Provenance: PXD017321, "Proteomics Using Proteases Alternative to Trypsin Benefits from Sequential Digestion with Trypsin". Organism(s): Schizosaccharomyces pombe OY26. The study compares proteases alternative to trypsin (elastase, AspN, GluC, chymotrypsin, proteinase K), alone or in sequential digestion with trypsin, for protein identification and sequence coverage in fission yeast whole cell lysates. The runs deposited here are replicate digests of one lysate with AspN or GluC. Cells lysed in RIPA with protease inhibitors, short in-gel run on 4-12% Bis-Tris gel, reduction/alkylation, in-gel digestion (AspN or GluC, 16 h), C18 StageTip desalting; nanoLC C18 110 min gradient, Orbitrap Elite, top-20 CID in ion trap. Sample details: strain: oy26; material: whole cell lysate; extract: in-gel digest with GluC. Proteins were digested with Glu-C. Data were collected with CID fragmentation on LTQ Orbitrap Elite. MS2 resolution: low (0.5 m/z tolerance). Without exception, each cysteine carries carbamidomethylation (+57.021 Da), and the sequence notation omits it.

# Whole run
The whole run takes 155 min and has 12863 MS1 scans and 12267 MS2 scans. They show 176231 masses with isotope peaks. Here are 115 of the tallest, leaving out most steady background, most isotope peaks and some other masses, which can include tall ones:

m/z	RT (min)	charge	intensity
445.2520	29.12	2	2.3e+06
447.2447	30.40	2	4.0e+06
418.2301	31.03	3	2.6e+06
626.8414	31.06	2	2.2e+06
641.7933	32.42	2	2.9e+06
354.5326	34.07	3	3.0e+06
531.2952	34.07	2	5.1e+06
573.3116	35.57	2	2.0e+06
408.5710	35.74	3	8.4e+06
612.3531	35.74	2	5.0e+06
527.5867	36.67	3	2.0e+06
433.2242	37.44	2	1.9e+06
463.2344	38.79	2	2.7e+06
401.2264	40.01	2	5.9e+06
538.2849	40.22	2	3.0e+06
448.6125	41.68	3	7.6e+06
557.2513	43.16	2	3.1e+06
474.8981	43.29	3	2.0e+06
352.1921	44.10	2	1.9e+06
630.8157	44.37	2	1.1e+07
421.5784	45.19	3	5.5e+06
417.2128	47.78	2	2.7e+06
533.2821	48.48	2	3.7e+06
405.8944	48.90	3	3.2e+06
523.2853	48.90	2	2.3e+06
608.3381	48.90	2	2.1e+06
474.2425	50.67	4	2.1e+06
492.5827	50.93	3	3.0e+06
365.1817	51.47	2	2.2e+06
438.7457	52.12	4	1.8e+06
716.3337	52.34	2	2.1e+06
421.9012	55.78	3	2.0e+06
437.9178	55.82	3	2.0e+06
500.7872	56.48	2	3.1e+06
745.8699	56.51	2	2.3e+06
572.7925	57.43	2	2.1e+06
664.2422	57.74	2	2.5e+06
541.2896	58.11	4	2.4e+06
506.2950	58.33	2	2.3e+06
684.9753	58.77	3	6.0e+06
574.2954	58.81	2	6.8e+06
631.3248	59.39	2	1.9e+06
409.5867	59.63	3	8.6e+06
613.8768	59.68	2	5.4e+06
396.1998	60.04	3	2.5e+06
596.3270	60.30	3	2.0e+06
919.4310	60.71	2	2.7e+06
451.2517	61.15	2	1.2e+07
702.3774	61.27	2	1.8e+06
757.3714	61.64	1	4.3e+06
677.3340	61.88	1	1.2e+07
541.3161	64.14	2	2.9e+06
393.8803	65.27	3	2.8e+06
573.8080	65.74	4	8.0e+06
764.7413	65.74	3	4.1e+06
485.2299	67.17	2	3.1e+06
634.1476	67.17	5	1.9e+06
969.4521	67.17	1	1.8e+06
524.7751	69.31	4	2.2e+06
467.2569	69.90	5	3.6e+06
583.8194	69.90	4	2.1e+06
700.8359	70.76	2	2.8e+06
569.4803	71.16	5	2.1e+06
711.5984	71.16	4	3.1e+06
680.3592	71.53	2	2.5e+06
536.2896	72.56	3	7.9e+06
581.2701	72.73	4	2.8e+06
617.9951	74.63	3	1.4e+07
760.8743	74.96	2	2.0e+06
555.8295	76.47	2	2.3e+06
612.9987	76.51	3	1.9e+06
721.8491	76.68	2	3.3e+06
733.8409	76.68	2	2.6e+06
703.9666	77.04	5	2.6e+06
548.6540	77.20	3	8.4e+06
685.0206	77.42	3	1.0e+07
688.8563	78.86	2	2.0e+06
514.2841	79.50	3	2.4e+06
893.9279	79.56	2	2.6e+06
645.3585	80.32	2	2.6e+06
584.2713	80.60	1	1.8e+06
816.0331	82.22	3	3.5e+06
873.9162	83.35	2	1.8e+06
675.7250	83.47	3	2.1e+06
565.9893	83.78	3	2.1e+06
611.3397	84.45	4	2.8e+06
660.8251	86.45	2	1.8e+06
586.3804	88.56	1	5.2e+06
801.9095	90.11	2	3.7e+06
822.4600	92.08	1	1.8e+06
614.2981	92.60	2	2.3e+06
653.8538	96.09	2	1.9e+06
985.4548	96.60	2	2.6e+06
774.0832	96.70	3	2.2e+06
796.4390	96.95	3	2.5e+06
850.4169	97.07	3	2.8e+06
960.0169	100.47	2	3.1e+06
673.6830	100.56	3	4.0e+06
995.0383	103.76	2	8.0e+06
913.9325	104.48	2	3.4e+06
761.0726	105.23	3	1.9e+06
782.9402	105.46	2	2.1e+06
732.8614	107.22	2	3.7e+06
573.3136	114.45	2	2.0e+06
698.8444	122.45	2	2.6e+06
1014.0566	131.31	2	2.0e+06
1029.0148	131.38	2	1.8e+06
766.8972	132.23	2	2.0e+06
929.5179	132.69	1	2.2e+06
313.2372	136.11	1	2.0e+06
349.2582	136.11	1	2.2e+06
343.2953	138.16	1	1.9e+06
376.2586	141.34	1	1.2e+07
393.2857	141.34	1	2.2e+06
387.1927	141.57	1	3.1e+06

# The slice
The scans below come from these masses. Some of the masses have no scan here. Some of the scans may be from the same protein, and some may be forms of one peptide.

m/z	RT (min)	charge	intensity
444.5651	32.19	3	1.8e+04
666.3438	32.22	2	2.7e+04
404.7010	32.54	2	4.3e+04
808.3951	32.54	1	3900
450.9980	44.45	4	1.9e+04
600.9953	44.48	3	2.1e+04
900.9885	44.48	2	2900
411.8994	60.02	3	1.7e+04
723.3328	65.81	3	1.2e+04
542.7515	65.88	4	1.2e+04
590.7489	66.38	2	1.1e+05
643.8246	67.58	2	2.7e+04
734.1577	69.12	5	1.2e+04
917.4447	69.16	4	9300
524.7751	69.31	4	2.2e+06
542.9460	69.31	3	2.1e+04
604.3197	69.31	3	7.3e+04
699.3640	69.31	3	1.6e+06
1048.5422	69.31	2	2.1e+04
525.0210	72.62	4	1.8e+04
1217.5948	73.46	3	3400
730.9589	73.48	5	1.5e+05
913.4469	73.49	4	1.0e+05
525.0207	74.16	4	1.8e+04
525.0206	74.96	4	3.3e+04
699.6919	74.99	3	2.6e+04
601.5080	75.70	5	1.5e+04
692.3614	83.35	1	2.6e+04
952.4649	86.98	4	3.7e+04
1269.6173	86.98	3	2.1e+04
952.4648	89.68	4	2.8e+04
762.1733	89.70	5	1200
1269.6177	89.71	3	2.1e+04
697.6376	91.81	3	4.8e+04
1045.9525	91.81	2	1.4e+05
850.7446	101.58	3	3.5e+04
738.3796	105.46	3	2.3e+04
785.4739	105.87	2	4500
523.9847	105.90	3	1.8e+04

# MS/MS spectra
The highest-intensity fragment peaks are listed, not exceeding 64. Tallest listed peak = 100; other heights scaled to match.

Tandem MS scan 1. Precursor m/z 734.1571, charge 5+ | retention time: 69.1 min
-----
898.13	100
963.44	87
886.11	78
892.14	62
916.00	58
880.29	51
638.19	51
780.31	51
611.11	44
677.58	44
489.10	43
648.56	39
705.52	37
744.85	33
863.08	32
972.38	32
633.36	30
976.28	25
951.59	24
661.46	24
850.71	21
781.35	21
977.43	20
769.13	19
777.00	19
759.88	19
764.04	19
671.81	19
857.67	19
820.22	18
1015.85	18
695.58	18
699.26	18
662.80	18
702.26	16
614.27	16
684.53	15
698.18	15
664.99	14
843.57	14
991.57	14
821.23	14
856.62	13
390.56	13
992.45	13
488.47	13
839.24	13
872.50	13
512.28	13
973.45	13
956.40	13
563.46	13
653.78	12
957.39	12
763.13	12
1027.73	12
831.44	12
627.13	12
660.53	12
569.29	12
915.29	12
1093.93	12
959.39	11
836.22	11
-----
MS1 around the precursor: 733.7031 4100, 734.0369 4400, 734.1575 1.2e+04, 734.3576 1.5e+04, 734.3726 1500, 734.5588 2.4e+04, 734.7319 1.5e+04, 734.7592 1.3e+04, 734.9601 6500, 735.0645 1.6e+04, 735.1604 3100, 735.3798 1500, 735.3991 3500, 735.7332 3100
Ranked matches:
#1 SKGKITYLKGEAM(ox)QYDLSTTGGNSGSPVFNEKNE	0.90
From: Glutamyl endopeptidase (sspA, P0C1U8, Staphylococcus aureus), a common contaminant
Fragment ions: 898.13 b(26)+++ | 780.31 y(6) | 677.58 b(18)+++ | 648.56 b(17)+++ | 744.85 b(20)+++ | 863.08 y(17)++ | 972.38 b(17)++ | 633.36 y(5) | 976.28 y(8) | 661.46 y(12)++ | 781.35 y(6) M+1 | 977.43 y(8) M+1 | 959.39 y(8)-NH3

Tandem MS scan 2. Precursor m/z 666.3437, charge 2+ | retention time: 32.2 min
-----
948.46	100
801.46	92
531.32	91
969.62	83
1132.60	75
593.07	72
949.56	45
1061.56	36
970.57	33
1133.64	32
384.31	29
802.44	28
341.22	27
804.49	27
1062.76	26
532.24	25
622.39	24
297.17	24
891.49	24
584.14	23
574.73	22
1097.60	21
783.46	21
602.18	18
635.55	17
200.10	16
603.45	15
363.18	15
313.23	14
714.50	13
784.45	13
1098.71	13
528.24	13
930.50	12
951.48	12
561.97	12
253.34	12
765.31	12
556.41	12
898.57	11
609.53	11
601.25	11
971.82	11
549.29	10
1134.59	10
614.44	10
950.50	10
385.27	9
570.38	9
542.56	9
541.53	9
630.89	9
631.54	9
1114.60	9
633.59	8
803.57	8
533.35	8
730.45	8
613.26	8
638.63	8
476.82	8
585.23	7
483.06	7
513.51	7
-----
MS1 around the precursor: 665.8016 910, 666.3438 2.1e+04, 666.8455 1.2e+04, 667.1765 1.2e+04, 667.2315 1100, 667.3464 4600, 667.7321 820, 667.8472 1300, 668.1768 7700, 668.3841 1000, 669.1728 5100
Ranked matches:
#1 AKAIGSGSEPAKSE	0.99
From: Probable proteasome subunit alpha type-5 (pup2, Q9UT97)
Fragment ions: 948.46 y(10) | 801.46 b(9) | 531.32 y(5) | 969.62 b(11) | 1132.60 y(12) | 593.07 b(13)++ | 949.56 y(10) M+1 | 1061.56 y(11) | 970.57 b(11) M+1 | 1133.64 y(12) M+1 | 384.31 b(4) | 802.44 b(9) M+1 | 804.49 y(8) | 532.24 y(5) M+1 | 891.49 y(9) | 1097.60 b(12) | 783.46 b(9)-H2O | 200.10 b(2) | 363.18 y(3) | 1098.71 b(12) M+1 | 528.24 b(6) | 930.50 y(10)-H2O | 951.48 b(11)-H2O | 898.57 b(10) | 385.27 b(4) M+1 | 630.89 y(13)++ | 1114.60 y(12)-H2O | 730.45 y(7)-NH3 | 513.51 y(5)-H2O

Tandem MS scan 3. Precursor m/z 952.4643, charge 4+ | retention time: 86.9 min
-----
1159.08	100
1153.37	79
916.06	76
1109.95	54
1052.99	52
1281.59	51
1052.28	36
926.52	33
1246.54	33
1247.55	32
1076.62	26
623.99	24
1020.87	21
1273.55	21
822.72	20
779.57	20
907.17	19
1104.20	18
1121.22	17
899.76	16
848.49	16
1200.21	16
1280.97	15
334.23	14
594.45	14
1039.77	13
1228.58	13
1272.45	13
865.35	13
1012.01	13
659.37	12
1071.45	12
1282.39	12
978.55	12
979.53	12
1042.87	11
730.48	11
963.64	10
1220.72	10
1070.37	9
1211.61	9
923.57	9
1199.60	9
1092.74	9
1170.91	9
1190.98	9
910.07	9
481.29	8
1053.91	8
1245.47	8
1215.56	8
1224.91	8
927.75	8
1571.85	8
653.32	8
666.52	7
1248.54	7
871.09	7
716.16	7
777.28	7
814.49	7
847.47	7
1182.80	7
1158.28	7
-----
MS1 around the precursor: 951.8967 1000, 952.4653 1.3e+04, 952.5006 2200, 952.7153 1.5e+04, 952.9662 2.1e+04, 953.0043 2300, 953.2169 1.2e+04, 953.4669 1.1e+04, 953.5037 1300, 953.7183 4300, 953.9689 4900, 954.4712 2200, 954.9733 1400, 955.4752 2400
Ranked matches:
#1 VVKPATMSNNAETQVNQNITVTGYPGDKPVATM(ox)WE	0.90
From: Glutamyl endopeptidase (sspA, P0C1U8, Staphylococcus aureus), a common contaminant
Fragment ions: 1109.95 b(32)+++ or y(20)-H2O++ | 1281.59 b(24)++ | 1052.28 b(30)+++ | 1246.54 y(11) | 1247.55 y(11) M+1 | 623.99 y(11)++ | 1020.87 b(19)++ | 907.17 b(17)++ | 334.23 y(2) | 1228.58 y(11)-H2O | 1071.45 b(20)++ | 1220.72 b(34)+++ | 1199.60 b(23)++ | 1092.74 y(9) | 1170.91 b(22)++ | 481.29 y(3) | 653.32 y(5) | 814.49 b(8)

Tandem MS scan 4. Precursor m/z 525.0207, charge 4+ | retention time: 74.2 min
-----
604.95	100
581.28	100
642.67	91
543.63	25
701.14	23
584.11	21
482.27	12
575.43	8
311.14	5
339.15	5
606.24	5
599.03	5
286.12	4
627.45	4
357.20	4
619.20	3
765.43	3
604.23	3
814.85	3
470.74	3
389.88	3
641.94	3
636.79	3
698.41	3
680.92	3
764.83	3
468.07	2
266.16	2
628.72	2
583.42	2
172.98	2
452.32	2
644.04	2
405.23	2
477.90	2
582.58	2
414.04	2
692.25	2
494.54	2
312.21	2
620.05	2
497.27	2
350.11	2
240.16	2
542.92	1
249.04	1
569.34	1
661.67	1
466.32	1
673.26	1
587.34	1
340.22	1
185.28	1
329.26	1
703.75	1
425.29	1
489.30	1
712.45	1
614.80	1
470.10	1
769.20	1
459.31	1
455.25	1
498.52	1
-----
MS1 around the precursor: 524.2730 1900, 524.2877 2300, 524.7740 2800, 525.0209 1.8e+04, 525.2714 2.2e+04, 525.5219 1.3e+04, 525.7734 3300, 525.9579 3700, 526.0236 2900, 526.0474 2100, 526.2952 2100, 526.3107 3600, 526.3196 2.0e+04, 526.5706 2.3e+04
Ranked matches:
#1 GDLAIVKFSPNEQN(deam)KHIGE	0.60
#2 GDLAIVKFSPN(deam)EQNKHIGE	0.35
From: Glutamyl endopeptidase (sspA, P0C1U8, Staphylococcus aureus), a common contaminant
Fragment ions, assuming the first: 604.95 y(16)+++ | 581.28 y(15)+++ | 642.67 y(17)+++ | 543.63 y(14)+++ | 701.14 y(12)++ | 584.11 y(10)++ | 339.15 b(4)-H2O | 286.12 b(3) | 357.20 b(4) | 698.41 y(6) | 764.83 y(13)++ | 583.42 y(5) | 172.98 b(2)

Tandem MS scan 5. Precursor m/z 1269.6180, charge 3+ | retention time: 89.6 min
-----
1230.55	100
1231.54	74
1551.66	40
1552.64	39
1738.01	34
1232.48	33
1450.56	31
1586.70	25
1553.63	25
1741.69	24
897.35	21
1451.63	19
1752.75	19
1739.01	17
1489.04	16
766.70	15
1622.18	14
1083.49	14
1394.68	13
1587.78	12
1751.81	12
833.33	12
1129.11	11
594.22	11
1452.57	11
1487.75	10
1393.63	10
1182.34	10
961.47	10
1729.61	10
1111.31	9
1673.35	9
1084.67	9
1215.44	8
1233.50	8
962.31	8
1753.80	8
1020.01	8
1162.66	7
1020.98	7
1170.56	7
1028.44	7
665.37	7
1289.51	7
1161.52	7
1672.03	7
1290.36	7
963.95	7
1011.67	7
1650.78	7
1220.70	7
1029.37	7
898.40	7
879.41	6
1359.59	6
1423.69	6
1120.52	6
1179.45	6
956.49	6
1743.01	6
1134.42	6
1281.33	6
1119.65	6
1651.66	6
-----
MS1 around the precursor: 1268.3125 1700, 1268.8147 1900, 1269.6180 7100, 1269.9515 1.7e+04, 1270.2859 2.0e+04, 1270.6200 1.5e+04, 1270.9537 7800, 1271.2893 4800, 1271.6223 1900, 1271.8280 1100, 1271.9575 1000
Ranked matches:
#1 VVKPATM(ox)SNNAETQVNQNITVTGYPGDKPVATMWE	0.90
From: Glutamyl endopeptidase (sspA, P0C1U8, Staphylococcus aureus), a common contaminant
Fragment ions: 1230.55 y(11) | 1231.54 y(11) M+1 | 1551.66 y(14) | 1552.64 y(14) M+1 | 1450.56 y(13) | 1586.70 b(15) | 1451.63 y(13) M+1 | 1489.04 y(27)++ | 1587.78 b(15) M+1 | 1751.81 y(16) | 833.33 y(7) | 1487.75 b(14) or b(28)++ | 1393.63 y(12) | 961.47 y(8) | 1111.31 y(20)++ | 1028.44 b(19)++ | 1672.03 b(32)++ | 1650.78 y(15) | 1359.59 b(13) | 1119.65 b(21)-H2O++ | 1651.66 y(15) M+1

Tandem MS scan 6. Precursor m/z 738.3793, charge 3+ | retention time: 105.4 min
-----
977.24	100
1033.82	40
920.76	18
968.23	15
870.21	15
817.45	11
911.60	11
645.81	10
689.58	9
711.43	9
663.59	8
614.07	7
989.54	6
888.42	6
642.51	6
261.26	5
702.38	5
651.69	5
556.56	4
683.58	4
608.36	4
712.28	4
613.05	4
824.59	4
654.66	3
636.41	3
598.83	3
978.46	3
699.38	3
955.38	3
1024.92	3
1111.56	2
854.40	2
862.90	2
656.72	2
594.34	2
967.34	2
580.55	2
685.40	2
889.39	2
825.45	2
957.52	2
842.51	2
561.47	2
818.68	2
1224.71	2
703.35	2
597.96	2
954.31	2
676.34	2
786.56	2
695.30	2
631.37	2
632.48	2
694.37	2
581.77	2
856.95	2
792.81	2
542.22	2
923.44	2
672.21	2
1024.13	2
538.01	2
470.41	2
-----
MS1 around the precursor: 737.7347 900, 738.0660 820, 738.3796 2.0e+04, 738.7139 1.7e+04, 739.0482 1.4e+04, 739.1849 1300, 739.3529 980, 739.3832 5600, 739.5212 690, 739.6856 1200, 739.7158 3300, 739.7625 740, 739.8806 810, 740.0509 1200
Ranked matches:
#1 IDSHIGCAISGLTADARTIIE	0.99
From: Probable proteasome subunit alpha type-5 (pup2, Q9UT97)
Fragment ions: 977.24 b(19)++ | 1033.82 b(20)++ | 920.76 b(18)++ | 968.23 b(19)-H2O++ | 870.21 b(17)++ | 817.45 y(7) | 911.60 b(18)-H2O++ | 645.81 b(19)-H2O+++ | 689.58 b(20)+++ | 663.59 b(13)++ | 989.54 y(9) | 888.42 y(8) | 261.26 y(2) | 702.38 y(6) | 613.05 b(12)++ | 824.59 y(16)++ | 1111.56 b(11) | 854.40 b(8) | 967.34 b(9) | 685.40 y(6)-NH3 | 889.39 y(8) M+1 | 703.35 y(6) M+1

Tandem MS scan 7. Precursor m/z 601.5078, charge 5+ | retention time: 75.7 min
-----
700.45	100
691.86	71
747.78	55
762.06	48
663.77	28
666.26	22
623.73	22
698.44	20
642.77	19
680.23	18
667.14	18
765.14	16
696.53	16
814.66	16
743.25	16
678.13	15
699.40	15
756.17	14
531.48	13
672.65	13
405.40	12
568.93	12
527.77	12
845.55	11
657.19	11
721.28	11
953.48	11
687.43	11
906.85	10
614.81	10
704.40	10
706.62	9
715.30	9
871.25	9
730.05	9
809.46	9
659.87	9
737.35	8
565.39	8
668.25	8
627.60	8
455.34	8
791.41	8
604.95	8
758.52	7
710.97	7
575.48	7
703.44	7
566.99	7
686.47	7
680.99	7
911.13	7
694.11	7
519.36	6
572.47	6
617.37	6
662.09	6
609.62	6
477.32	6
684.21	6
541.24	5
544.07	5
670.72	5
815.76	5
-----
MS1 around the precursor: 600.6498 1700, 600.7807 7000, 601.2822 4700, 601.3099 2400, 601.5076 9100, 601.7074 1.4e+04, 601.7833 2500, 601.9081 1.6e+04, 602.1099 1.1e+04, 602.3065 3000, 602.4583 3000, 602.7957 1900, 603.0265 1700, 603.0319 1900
Ranked matches:
#1 QITKYSGEGDLAIVKFSPNEQN(deam)KHIGE	0.75
#2 QITKYSGEGDLAIVKFSPN(deam)EQNKHIGE	0.15
#3 QITKYSGEGDLAIVKFSPNEQ(deam)NKHIGE	0.05
From: Glutamyl endopeptidase (sspA, P0C1U8, Staphylococcus aureus), a common contaminant
Fragment ions, assuming the first: 762.06 y(21)+++ | 698.44 y(6) | 765.14 y(13)++ | 814.66 y(14)++ | 721.28 b(6) | 906.85 y(16)++ | 704.40 b(6)-NH3 | 871.25 y(15)++ | 565.39 y(5)-H2O | 455.34 y(4) | 703.44 b(6)-H2O | 617.37 b(5)-NH3

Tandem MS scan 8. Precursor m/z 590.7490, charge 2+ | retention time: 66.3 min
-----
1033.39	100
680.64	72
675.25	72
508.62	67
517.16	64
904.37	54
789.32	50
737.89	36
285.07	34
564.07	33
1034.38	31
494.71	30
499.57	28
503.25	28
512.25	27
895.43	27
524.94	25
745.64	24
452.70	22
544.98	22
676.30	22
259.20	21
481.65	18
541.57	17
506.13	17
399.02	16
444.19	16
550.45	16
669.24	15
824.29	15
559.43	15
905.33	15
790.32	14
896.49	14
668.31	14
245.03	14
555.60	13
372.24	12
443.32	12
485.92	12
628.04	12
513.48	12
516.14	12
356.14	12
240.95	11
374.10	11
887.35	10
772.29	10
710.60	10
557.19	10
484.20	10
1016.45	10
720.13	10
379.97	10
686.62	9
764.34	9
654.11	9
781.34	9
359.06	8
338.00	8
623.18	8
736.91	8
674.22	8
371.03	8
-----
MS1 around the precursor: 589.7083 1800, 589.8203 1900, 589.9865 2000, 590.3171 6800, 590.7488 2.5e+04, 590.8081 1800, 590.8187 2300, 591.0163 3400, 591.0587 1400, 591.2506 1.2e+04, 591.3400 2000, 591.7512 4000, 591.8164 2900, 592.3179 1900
Ranked matches:
#1 GGFHIYNDEE	0.99
From: Probable proteasome subunit alpha type-5 (pup2, Q9UT97)
Fragment ions: 1033.39 b(9) | 675.25 b(6) | 517.16 b(9)++ | 904.37 b(8) | 789.32 b(7) | 1034.38 b(9) M+1 | 512.25 b(5) | 676.30 b(6) M+1 | 506.13 y(4) | 399.02 b(4) | 669.24 y(5) | 905.33 b(8) M+1 | 790.32 b(7) M+1 | 374.10 y(3)-H2O | 887.35 b(8)-NH3 | 772.29 b(7)-NH3

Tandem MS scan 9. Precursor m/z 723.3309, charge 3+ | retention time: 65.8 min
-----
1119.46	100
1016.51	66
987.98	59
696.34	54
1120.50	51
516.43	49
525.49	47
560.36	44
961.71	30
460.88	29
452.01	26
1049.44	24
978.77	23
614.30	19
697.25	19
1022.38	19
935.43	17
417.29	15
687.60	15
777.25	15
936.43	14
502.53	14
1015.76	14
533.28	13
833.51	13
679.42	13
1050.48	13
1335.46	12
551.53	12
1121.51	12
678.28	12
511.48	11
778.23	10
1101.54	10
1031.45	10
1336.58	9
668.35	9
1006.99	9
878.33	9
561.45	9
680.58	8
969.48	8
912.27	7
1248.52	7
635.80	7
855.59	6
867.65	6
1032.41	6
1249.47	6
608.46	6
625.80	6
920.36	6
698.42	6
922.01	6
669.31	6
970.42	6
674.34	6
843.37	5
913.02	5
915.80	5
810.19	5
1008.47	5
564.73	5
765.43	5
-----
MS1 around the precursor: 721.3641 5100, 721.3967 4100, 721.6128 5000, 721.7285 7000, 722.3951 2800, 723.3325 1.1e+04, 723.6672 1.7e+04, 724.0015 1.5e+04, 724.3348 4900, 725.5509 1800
Ranked matches:
#1 HGPQLYHSEPSGTYFRYE	0.99
From: Probable proteasome subunit alpha type-5 (pup2, Q9UT97)
Fragment ions: 1119.46 y(9) | 696.34 b(6) or b(13)++ | 1120.50 y(9) M+1 | 516.43 b(9)-H2O++ | 525.49 b(9)++ | 560.36 y(9)++ | 460.88 b(8)++ | 1049.44 b(9) | 614.30 y(4) | 1022.38 y(8) | 935.43 y(7) | 417.29 b(7)++ | 777.25 y(5) | 533.28 b(5) | 833.51 b(7) | 1050.48 b(9) M+1 | 1335.46 y(11) | 1101.54 y(9)-H2O | 1031.45 b(9)-H2O | 1336.58 y(11) M+1 | 668.35 y(11)++ or a(6) | 1006.99 y(17)-H2O++ | 878.33 y(6) | 1248.52 y(10) | 1249.47 y(10) M+1 | 608.46 b(11)-H2O++ | 920.36 b(8) | 564.73 b(10)-H2O++

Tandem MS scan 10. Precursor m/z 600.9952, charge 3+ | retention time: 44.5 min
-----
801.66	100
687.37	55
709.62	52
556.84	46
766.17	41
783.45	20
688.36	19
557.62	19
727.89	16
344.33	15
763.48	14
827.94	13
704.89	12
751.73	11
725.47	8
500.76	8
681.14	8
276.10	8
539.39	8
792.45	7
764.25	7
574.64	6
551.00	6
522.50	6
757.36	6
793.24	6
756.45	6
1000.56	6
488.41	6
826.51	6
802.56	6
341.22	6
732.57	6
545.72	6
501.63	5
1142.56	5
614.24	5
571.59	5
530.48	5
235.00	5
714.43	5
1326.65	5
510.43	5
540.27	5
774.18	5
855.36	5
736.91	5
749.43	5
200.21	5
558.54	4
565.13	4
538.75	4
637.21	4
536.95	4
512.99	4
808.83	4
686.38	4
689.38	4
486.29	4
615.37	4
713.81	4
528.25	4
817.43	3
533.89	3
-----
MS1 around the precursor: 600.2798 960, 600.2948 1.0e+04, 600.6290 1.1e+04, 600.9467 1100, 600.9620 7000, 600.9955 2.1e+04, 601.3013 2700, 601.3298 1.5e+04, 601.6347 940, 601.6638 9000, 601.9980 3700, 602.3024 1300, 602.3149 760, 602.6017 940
Relative to scan 2, the neutral mass is about 469.29 Da heavier. Shared peaks include scan 2's b(2) and b(6). Shifted by that mass, divided by the ion's charge: that scan's b(13)++ to 827.94 (b(17)++ here), y(5) to 1000.56 (y(9) here).
Ranked matches:
#1 AKAIGSGSEPAKSELVKE	0.99
From: Probable proteasome subunit alpha type-5 (pup2, Q9UT97)
Fragment ions: 801.66 y(16)++ | 687.37 y(6)-NH3 | 709.62 y(14)++ | 766.17 y(15)++ | 783.45 b(9)-H2O | 688.36 y(6)-NH3 M+1 | 763.48 b(16)++ | 827.94 b(17)++ | 704.89 b(15)-H2O++ | 500.76 y(9)++ | 681.14 y(13)++ | 276.10 y(2) | 1000.56 y(9) | 488.41 y(4) | 200.21 b(2) | 686.38 y(6)-H2O | 713.81 b(15)++ | 528.25 b(6)

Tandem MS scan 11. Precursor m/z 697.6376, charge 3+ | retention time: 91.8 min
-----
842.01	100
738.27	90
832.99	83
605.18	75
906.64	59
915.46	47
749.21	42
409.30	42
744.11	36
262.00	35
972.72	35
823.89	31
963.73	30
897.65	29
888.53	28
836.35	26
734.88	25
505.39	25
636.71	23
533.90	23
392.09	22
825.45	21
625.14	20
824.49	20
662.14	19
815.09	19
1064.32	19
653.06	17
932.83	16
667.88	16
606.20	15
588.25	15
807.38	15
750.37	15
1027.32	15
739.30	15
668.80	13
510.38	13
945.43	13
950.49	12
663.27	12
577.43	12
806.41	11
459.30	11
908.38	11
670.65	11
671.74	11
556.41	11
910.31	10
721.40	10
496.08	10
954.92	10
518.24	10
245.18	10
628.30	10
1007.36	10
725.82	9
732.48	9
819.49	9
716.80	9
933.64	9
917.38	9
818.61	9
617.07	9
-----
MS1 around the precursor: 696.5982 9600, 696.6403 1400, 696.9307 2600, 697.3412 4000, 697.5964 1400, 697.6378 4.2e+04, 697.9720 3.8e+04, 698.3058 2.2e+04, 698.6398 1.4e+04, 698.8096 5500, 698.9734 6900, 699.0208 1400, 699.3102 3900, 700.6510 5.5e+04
Ranked matches:
#1 AM(ox)QYDLSTTGGNSGSPVFNE	0.99
From: Glutamyl endopeptidase (sspA, P0C1U8, Staphylococcus aureus), a common contaminant
Fragment ions: 842.01 b(17)++ | 738.27 b(6) | 832.99 b(17)-H2O++ | 605.18 y(5) | 915.46 b(18)++ | 749.21 y(7) | 409.30 y(3) | 744.11 b(15)++ | 262.00 y(2) | 972.72 b(19)++ | 836.35 y(8) | 734.88 b(15)-H2O++ | 392.09 y(3)-NH3 | 625.14 b(5) | 1064.32 y(11) | 606.20 y(5) M+1 | 588.25 y(5)-NH3 | 750.37 y(7) M+1 | 1027.32 b(9) | 739.30 b(6) M+1 | 950.49 y(9) | 628.30 b(12)++ | 1007.36 y(10)

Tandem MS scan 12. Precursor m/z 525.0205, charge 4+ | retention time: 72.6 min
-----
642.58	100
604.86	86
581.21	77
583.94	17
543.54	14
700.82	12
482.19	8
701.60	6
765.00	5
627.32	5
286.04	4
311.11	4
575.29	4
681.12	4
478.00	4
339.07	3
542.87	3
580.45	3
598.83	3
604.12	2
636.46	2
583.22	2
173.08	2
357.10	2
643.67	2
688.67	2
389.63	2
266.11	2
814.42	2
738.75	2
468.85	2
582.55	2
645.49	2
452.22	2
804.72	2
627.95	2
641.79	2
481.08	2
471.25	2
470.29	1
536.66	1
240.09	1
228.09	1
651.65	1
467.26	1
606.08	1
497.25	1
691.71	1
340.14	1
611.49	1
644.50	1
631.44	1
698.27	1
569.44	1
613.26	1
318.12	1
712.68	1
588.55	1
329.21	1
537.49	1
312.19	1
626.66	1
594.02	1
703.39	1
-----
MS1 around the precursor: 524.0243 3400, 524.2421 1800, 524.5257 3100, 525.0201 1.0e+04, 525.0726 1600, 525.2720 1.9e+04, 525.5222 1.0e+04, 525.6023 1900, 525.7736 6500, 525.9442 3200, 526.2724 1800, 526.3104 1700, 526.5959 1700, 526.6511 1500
Ranked matches:
#1 GDLAIVKFSPNEQN(deam)KHIGE	0.80
#2 GDLAIVKFSPN(deam)EQNKHIGE	0.15
#3 GDLAIVKFSPNEQ(deam)NKHIGE	0.05
From: Glutamyl endopeptidase (sspA, P0C1U8, Staphylococcus aureus), a common contaminant
Fragment ions, assuming the first: 642.58 y(17)+++ | 604.86 y(16)+++ | 581.21 y(15)+++ | 583.94 y(10)++ | 543.54 y(14)+++ | 700.82 y(12)++ or b(13)++ | 765.00 y(13)++ | 286.04 b(3) | 339.07 b(4)-H2O | 583.22 y(5) | 173.08 b(2)

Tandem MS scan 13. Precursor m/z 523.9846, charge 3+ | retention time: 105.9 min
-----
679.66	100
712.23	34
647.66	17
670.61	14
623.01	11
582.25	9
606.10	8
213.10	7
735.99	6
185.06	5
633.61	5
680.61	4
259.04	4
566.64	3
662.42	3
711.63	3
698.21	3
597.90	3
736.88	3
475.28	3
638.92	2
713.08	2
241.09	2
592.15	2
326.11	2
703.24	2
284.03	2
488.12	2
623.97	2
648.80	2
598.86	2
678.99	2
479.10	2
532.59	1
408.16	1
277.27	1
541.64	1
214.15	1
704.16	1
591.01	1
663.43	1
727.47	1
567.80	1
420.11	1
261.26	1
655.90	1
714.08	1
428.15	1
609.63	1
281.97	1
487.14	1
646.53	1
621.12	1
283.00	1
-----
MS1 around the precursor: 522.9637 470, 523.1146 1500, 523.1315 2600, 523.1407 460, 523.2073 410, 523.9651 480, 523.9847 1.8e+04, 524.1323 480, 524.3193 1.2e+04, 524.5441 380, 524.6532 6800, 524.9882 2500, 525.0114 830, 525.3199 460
Ranked matches:
#1 VLILKVLRQVMEE	0.99
From: Probable proteasome subunit alpha type-5 (pup2, Q9UT97)
Fragment ions: 679.66 y(11)++ | 712.23 b(12)++ | 647.66 b(11)++ | 670.61 y(11)-H2O++ | 623.01 y(10)++ | 582.25 b(10)++ | 213.10 b(2) | 735.99 y(12)++ | 259.04 y(2)-H2O | 326.11 b(3)

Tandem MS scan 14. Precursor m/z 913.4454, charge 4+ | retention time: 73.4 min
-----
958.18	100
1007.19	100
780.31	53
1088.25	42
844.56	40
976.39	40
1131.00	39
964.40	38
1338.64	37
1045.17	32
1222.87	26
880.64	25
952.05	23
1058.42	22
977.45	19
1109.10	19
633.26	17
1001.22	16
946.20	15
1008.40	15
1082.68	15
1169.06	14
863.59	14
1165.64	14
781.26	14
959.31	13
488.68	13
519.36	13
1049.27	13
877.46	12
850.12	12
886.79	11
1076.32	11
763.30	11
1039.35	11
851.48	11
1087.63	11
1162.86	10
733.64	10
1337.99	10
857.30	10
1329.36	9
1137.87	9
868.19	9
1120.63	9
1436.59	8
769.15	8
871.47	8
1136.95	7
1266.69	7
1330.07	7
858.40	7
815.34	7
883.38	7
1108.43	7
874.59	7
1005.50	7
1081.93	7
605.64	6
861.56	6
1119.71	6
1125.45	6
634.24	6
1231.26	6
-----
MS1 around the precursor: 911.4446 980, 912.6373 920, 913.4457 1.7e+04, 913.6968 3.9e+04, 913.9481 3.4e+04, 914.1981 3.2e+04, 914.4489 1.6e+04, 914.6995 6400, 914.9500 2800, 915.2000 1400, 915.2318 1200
Against scan 1, this peptide measures about 16.00 Da lighter. Recurring here: scan 1's y(5), y(6) and y(8). Shifted by that mass, divided by the ion's charge: scan 1's b(17)++ to 964.40.
Ranked matches:
#1 SKGKITYLKGEAMQYDLSTTGGNSGSPVFNEKNE	0.99
From: Glutamyl endopeptidase (sspA, P0C1U8, Staphylococcus aureus), a common contaminant
Fragment ions: 958.18 b(28)+++ | 1007.19 b(29)+++ or b(18)++ | 780.31 y(6) | 1088.25 b(31)+++ | 844.56 b(24)+++ | 976.39 y(8) | 1131.00 b(32)+++ | 964.40 b(17)++ | 1338.64 b(26)++ | 1045.17 b(30)+++ | 1222.87 b(23)++ | 1058.42 y(20)++ or b(19)++ | 977.45 y(8) M+1 | 633.26 y(5) | 1165.64 b(22)++ | 781.26 y(6) M+1 | 488.68 y(8)++ | 519.36 y(4) | 850.12 b(15)++ | 763.30 y(6)-NH3 | 1329.36 b(26)-H2O++ | 1120.63 y(10) | 1136.95 b(21)++ | 1108.43 b(20)++ | 874.59 b(8)-NH3 | 861.56 y(7)-H2O | 634.24 y(5) M+1

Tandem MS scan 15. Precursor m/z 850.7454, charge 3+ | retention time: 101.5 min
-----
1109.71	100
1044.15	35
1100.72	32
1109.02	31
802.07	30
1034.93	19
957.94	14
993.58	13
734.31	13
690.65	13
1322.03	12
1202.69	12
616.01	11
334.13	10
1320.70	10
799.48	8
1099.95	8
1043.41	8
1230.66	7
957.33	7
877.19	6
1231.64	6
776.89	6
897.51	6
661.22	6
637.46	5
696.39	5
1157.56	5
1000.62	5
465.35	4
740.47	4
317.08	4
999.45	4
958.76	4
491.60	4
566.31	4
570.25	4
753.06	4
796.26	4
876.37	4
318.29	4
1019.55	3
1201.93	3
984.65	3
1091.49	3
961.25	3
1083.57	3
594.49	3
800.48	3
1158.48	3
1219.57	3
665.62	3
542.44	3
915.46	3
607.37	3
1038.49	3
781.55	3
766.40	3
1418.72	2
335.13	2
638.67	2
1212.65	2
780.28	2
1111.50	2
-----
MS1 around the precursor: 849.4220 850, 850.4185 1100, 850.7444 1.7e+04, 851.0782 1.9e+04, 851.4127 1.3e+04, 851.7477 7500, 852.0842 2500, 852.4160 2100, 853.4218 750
Ranked matches:
#1 TQVNQN(deam)ITVTGYPGDKPVATMWE	0.40
#2 TQVN(deam)QNITVTGYPGDKPVATMWE	0.40
#3 TQVNQ(deam)NITVTGYPGDKPVATMWE	0.10
#4 TQ(deam)VNQNITVTGYPGDKPVATMWE	0.05
From: Glutamyl endopeptidase (sspA, P0C1U8, Staphylococcus aureus), a common contaminant
Fragment ions, assuming the first: 1100.72 b(10) | 1109.02 b(21)++ | 1034.93 b(20)-H2O++ or b(20)-NH3++ | 957.94 b(18)++ | 616.01 y(11)++ | 334.13 y(2) | 1320.70 b(12) | 799.48 b(7) | 1230.66 y(11) | 1231.64 y(11) M+1 | 637.46 y(5) | 1157.56 b(11) | 465.35 y(3) | 566.31 y(4) | 1083.57 b(10)-NH3 | 800.48 b(7) M+1 | 1158.48 b(11) M+1 | 1212.65 y(11)-H2O | 1111.50 y(20)++

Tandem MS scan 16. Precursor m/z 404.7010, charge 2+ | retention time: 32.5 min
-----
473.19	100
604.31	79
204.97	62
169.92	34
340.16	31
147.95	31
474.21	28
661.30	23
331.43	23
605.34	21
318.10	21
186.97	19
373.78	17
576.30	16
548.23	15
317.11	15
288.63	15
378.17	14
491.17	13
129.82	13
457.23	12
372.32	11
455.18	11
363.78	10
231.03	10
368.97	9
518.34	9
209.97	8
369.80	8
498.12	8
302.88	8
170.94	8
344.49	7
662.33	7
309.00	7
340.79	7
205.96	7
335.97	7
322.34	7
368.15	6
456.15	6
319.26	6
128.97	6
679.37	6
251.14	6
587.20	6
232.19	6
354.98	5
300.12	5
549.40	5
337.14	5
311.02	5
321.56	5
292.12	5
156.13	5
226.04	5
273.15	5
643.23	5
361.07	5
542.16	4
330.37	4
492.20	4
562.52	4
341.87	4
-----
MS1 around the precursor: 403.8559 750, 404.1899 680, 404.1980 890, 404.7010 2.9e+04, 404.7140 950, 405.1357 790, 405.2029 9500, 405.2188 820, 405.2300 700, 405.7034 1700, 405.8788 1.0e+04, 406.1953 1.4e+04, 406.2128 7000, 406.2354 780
Ranked matches:
#1 (pyro)-QNKHIGE	0.99
From: Glutamyl endopeptidase (sspA, P0C1U8, Staphylococcus aureus), a common contaminant
Fragment ions: 473.19 b(4)-H2O | 604.31 b(5) | 204.97 y(2) | 340.16 y(6)-H2O++ | 147.95 y(1) | 474.21 b(4)-H2O M+1 | 661.30 b(6) | 605.34 b(5) M+1 | 318.10 y(3) | 186.97 y(2)-H2O | 576.30 a(5) | 491.17 b(4) | 455.18 y(4) | 662.33 b(6) M+1 | 679.37 y(6)-H2O | 587.20 b(5)-NH3 | 300.12 y(3)-H2O | 292.12 y(5)++ | 226.04 b(2) | 643.23 b(6)-H2O | 492.20 b(4) M+1

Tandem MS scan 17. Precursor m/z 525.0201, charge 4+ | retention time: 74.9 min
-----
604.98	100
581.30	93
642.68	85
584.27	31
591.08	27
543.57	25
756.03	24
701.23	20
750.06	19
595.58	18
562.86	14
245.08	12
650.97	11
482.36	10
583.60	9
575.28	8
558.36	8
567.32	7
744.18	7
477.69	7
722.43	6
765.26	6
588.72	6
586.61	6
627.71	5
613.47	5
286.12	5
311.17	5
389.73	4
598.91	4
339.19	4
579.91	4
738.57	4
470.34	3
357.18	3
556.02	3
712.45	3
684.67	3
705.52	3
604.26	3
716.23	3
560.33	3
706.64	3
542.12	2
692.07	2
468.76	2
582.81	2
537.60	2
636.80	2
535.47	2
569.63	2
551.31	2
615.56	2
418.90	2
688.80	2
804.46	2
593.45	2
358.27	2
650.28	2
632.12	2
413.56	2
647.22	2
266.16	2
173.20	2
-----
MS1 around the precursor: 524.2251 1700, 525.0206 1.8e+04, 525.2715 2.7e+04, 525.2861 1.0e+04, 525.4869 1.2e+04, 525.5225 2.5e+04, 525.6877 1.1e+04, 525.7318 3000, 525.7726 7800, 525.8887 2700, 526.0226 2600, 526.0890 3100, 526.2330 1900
Ranked matches:
#1 GDLAIVKFSPN(deam)EQNKHIGE	0.80
#2 GDLAIVKFSPNEQN(deam)KHIGE	0.10
From: Glutamyl endopeptidase (sspA, P0C1U8, Staphylococcus aureus), a common contaminant
Fragment ions, assuming the first: 604.98 y(16)+++ | 581.30 y(15)+++ | 642.68 y(17)+++ | 584.27 y(10)++ | 543.57 y(14)+++ | 756.03 y(13)-H2O++ | 701.23 b(13)++ or y(12)++ | 650.97 b(18)+++ | 286.12 b(3) | 339.19 b(4)-H2O | 470.34 b(5) | 357.18 b(4) | 535.47 y(9)++ | 551.31 b(6)-H2O

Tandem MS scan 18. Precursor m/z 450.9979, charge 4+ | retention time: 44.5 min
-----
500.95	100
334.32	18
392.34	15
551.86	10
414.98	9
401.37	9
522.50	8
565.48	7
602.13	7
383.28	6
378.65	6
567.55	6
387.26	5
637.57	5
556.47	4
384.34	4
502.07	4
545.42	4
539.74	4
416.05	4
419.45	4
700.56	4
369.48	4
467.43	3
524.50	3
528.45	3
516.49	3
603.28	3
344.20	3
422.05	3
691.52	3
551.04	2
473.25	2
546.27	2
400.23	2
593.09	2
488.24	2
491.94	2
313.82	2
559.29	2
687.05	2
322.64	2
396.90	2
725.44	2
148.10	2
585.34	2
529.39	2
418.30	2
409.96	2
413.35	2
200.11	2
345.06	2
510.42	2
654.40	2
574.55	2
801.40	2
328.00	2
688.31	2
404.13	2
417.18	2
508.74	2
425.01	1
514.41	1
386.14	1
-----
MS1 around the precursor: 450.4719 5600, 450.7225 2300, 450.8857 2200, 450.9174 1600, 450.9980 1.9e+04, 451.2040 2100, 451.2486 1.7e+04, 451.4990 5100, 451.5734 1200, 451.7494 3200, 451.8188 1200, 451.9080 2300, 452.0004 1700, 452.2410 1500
Same neutral mass as scan 10, in a different charge state and at about the same time. The peaks in common include that scan's b(6), y(4) and y(9)++.
Ranked matches:
#1 AKAIGSGSEPAKSELVKE	0.99
From: Probable proteasome subunit alpha type-5 (pup2, Q9UT97)
Fragment ions: 500.95 y(9)++ | 334.32 y(9)+++ | 392.34 b(9)-H2O++ | 401.37 b(9)++ | 565.48 y(10)++ | 637.57 y(12)++ | 528.45 b(6) | 488.24 y(4)

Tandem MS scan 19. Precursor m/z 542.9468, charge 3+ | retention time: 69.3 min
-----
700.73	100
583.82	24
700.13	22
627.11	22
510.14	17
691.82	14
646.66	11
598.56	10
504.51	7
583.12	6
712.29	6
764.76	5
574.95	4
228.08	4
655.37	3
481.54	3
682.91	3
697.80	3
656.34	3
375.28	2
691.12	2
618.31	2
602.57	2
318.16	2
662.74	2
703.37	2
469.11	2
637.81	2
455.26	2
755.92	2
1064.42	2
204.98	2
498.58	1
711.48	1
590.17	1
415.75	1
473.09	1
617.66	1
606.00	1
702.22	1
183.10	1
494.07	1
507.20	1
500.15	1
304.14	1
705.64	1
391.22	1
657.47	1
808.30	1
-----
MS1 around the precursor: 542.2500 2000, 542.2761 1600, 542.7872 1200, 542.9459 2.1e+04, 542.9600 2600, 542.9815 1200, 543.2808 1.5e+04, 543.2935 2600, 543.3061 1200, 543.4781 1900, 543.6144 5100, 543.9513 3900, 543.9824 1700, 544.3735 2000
Ranked matches:
#1 VKFSPNEQNKHIGE	0.99
From: Glutamyl endopeptidase (sspA, P0C1U8, Staphylococcus aureus), a common contaminant
Fragment ions: 700.73 y(12)++ | 627.11 y(11)++ | 510.14 y(13)+++ | 691.82 y(12)-NH3++ or y(12)-H2O++ | 646.66 b(11)-H2O++ | 712.29 b(12)++ | 764.76 y(13)++ | 375.28 b(3)

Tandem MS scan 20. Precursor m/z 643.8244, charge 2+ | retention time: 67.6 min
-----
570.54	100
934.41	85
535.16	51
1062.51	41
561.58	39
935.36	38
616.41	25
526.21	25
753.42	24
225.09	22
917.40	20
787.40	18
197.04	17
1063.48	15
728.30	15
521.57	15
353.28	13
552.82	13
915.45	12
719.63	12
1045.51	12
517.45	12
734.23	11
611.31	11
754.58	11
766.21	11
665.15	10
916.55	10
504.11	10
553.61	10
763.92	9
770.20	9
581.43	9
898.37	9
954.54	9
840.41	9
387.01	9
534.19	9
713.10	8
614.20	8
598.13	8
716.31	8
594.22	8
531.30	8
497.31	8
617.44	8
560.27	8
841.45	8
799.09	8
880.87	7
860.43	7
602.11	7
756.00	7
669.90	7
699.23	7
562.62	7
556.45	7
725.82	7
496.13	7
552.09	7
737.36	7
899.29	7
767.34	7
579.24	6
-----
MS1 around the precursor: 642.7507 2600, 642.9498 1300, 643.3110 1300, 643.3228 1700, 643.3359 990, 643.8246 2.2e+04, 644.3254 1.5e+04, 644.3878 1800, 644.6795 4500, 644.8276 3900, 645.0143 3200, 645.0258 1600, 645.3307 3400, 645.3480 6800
Ranked matches:
#1 (+26)-VVKPATMSNNAE	0.85
#2 something else	0.15
From: Glutamyl endopeptidase (sspA, P0C1U8, Staphylococcus aureus), a common contaminant
Fragment ions: 570.54 b(11)++ | 934.41 y(9) | 535.16 b(10)++ | 1062.51 y(10) | 935.36 y(9) M+1 | 753.42 b(7) | 225.09 b(2) | 917.40 y(9)-NH3 | 1063.48 y(10) M+1 | 353.28 b(3) | 1045.51 y(10)-NH3 | 754.58 b(7) M+1 | 766.21 y(7) | 665.15 y(6) | 581.43 y(11)++ | 954.54 b(9) | 840.41 b(8) | 534.19 y(5) | 767.34 y(7) M+1

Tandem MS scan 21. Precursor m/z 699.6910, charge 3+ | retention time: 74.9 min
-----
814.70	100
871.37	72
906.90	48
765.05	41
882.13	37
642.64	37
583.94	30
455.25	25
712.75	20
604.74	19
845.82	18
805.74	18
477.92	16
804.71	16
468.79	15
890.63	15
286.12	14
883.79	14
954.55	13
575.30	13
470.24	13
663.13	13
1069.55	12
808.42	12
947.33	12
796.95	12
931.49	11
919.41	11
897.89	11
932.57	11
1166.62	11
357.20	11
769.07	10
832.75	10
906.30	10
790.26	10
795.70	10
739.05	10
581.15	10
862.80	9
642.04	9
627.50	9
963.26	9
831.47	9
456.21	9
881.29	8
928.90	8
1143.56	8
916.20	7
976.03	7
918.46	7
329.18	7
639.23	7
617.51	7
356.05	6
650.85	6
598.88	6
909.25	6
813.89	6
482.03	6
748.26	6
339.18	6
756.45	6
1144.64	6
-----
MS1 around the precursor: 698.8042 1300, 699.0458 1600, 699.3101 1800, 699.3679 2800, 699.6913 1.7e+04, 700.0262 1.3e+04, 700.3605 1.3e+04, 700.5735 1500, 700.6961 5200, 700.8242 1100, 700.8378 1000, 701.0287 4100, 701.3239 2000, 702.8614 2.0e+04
Against scan 19, this peptide measures about 470.23 Da heavier. The peaks in common include that scan's y(11)++ and y(13)++. Shifted by that mass, divided by the ion's charge: that scan's b(12)++ to 947.33 (b(17)++ here).
Ranked matches:
#1 GDLAIVKFSPN(deam)EQNKHIGE	0.95
From: Glutamyl endopeptidase (sspA, P0C1U8, Staphylococcus aureus), a common contaminant
Fragment ions: 814.70 y(14)++ | 871.37 y(15)++ | 906.90 y(16)++ | 765.05 y(13)++ | 642.64 y(17)+++ | 583.94 y(10)++ | 455.25 y(4) | 477.92 y(8)++ | 890.63 b(16)++ | 286.12 b(3) | 954.55 y(8) | 470.24 b(5) | 1069.55 y(9) | 808.42 y(7)-NH3 | 947.33 b(17)++ | 931.49 b(9) | 1166.62 y(10) | 357.20 b(4) | 581.15 y(15)+++ | 627.50 y(11)++ | 963.26 y(17)++ | 456.21 y(4) M+1 | 1143.56 b(11) | 329.18 a(4) | 339.18 b(4)-H2O | 1144.64 b(11) M+1

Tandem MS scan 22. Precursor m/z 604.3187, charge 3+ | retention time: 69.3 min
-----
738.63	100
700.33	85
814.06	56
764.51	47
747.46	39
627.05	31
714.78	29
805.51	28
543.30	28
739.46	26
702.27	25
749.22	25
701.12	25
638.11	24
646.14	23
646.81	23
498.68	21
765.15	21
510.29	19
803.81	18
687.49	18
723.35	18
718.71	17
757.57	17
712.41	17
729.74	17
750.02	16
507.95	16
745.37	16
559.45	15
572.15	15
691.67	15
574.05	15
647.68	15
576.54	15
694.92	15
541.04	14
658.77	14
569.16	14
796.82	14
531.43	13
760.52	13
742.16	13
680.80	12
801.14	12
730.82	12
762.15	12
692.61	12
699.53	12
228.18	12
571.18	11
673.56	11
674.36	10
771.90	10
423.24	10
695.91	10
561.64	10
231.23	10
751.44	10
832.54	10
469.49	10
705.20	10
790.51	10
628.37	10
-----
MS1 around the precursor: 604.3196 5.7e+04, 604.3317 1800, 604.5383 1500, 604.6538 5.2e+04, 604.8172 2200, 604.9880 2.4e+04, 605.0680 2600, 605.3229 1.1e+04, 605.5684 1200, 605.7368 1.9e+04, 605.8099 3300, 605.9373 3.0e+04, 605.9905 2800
Against scan 19, this peptide measures about 184.12 Da heavier. The two peak together, so the shorter may have broken off the longer in the ion source. Recurring here: scan 19's y(11)++, y(12)++ and y(13)++. Moved by the same mass: that scan's b(3) to 559.45 (b(5) here).
Ranked matches:
#1 AIVKFSPNEQNKHIGE	0.99
From: Glutamyl endopeptidase (sspA, P0C1U8, Staphylococcus aureus), a common contaminant
Fragment ions: 738.63 b(13)-H2O++ | 700.33 y(12)++ | 814.06 y(14)++ | 764.51 y(13)++ | 747.46 b(13)++ | 627.05 y(11)++ | 559.45 b(5) | 832.54 b(15)++ | 628.37 b(6)-H2O

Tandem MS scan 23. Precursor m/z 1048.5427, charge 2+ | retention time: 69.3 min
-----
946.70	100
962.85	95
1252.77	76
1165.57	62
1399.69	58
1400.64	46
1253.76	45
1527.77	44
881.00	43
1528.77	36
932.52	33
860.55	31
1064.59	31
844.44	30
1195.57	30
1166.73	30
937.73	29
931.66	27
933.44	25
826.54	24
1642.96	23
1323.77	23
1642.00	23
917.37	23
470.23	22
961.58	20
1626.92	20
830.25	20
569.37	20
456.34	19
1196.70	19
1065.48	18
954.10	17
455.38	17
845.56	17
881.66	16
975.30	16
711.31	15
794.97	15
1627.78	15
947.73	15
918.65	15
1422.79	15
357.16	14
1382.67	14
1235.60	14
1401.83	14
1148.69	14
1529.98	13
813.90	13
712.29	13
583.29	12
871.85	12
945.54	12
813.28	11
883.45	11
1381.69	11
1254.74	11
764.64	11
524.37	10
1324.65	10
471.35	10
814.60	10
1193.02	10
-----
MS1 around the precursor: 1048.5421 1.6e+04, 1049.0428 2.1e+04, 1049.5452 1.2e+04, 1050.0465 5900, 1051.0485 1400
Relative to scan 21, the neutral mass is about 0.98 Da lighter. Shared peaks include that scan's b(4), b(5), b(9), y(4), y(13)++ and y(17)++.
Ranked matches:
#1 GDLAIVKFSPNEQNKHIGE	0.99
From: Glutamyl endopeptidase (sspA, P0C1U8, Staphylococcus aureus), a common contaminant
Fragment ions: 946.70 b(17)++ | 962.85 y(17)++ | 1252.77 y(11) | 1165.57 y(10) | 1399.69 y(12) | 1400.64 y(12) M+1 | 1253.76 y(11) M+1 | 1527.77 y(13) | 1528.77 y(13) M+1 | 844.44 b(8) | 1166.73 y(10) M+1 | 931.66 b(9) | 826.54 b(8)-H2O | 1642.96 b(15) M+1 | 1642.00 b(15) | 470.23 b(5) | 1626.92 y(14) | 569.37 b(6) | 455.38 y(4) | 845.56 b(8) M+1 | 1627.78 y(14) M+1 | 357.16 b(4) | 1382.67 b(13)-NH3 or y(12)-NH3 | 1235.60 y(11)-NH3 | 813.90 y(14)++ | 583.29 y(5) | 1381.69 b(13)-H2O or y(12)-H2O | 764.64 y(13)++

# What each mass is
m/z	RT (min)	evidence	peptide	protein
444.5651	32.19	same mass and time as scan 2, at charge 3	AKAIGSGSEPAKSE	pup2
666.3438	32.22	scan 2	AKAIGSGSEPAKSE	pup2
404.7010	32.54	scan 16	(pyro)-QNKHIGE	sspA of Staphylococcus aureus, a contaminant
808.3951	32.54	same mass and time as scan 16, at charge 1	(pyro)-QNKHIGE	sspA of Staphylococcus aureus, a contaminant
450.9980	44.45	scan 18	AKAIGSGSEPAKSELVKE	pup2
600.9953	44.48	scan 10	AKAIGSGSEPAKSELVKE	pup2
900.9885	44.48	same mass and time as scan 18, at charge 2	AKAIGSGSEPAKSELVKE	pup2
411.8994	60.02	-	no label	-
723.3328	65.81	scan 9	HGPQLYHSEPSGTYFRYE	pup2
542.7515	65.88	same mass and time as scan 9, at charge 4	HGPQLYHSEPSGTYFRYE	pup2
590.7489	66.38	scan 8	GGFHIYNDEE	pup2
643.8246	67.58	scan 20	(+26)-VVKPATMSNNAE	sspA of Staphylococcus aureus, a contaminant
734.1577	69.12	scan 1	SKGKITYLKGEAM(ox)QYDLSTTGGNSGSPVFNEKNE	sspA of Staphylococcus aureus, a contaminant
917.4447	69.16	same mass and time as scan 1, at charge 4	SKGKITYLKGEAM(ox)QYDLSTTGGNSGSPVFNEKNE	sspA of Staphylococcus aureus, a contaminant
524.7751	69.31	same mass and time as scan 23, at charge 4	GDLAIVKFSPNEQNKHIGE	sspA of Staphylococcus aureus, a contaminant
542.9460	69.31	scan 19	VKFSPNEQNKHIGE	sspA of Staphylococcus aureus, a contaminant
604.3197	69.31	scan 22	AIVKFSPNEQNKHIGE	sspA of Staphylococcus aureus, a contaminant
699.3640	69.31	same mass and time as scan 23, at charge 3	GDLAIVKFSPNEQNKHIGE	sspA of Staphylococcus aureus, a contaminant
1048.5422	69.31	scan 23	GDLAIVKFSPNEQNKHIGE	sspA of Staphylococcus aureus, a contaminant
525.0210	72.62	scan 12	GDLAIVKFSPNEQN(deam)KHIGE (site uncertain)	sspA of Staphylococcus aureus, a contaminant
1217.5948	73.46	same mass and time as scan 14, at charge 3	SKGKITYLKGEAMQYDLSTTGGNSGSPVFNEKNE	sspA of Staphylococcus aureus, a contaminant
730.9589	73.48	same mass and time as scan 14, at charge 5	SKGKITYLKGEAMQYDLSTTGGNSGSPVFNEKNE	sspA of Staphylococcus aureus, a contaminant
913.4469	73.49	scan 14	SKGKITYLKGEAMQYDLSTTGGNSGSPVFNEKNE	sspA of Staphylococcus aureus, a contaminant
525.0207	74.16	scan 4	GDLAIVKFSPNEQN(deam)KHIGE (site uncertain)	sspA of Staphylococcus aureus, a contaminant
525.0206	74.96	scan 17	GDLAIVKFSPN(deam)EQNKHIGE (site uncertain)	sspA of Staphylococcus aureus, a contaminant
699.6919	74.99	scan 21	GDLAIVKFSPN(deam)EQNKHIGE	sspA of Staphylococcus aureus, a contaminant
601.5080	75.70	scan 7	QITKYSGEGDLAIVKFSPNEQN(deam)KHIGE (site uncertain)	sspA of Staphylococcus aureus, a contaminant
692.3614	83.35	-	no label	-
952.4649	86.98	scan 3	VVKPATMSNNAETQVNQNITVTGYPGDKPVATM(ox)WE	sspA of Staphylococcus aureus, a contaminant
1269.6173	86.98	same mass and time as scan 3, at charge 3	VVKPATMSNNAETQVNQNITVTGYPGDKPVATM(ox)WE	sspA of Staphylococcus aureus, a contaminant
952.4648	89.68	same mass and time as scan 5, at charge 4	VVKPATM(ox)SNNAETQVNQNITVTGYPGDKPVATMWE	sspA of Staphylococcus aureus, a contaminant
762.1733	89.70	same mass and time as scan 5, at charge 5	VVKPATM(ox)SNNAETQVNQNITVTGYPGDKPVATMWE	sspA of Staphylococcus aureus, a contaminant
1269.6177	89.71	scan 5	VVKPATM(ox)SNNAETQVNQNITVTGYPGDKPVATMWE	sspA of Staphylococcus aureus, a contaminant
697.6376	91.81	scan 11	AM(ox)QYDLSTTGGNSGSPVFNE	sspA of Staphylococcus aureus, a contaminant
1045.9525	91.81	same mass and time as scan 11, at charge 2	AM(ox)QYDLSTTGGNSGSPVFNE	sspA of Staphylococcus aureus, a contaminant
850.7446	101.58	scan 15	TQVNQN(deam)ITVTGYPGDKPVATMWE (site uncertain)	sspA of Staphylococcus aureus, a contaminant
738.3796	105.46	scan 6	IDSHIGCAISGLTADARTIIE	pup2
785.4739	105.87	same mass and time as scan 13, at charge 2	VLILKVLRQVMEE	pup2
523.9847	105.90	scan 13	VLILKVLRQVMEE	pup2

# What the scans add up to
- Scans 1, 3, 4, 5, 7, 11, 12, 14, 15, 16, 17, 19, 20, 21, 22 and 23: 10 peptides of Glutamyl endopeptidase (sspA, P0C1U8, Staphylococcus aureus), a common contaminant. These scans cover residues 152-247 of its 336 residues.
- Scans 2, 6, 8, 9, 10, 13 and 18: 6 peptides of Probable proteasome subunit alpha type-5 (pup2, Q9UT97). These scans cover residues 70-90, 150-185, 197-209 and 225-234 of its 247 residues.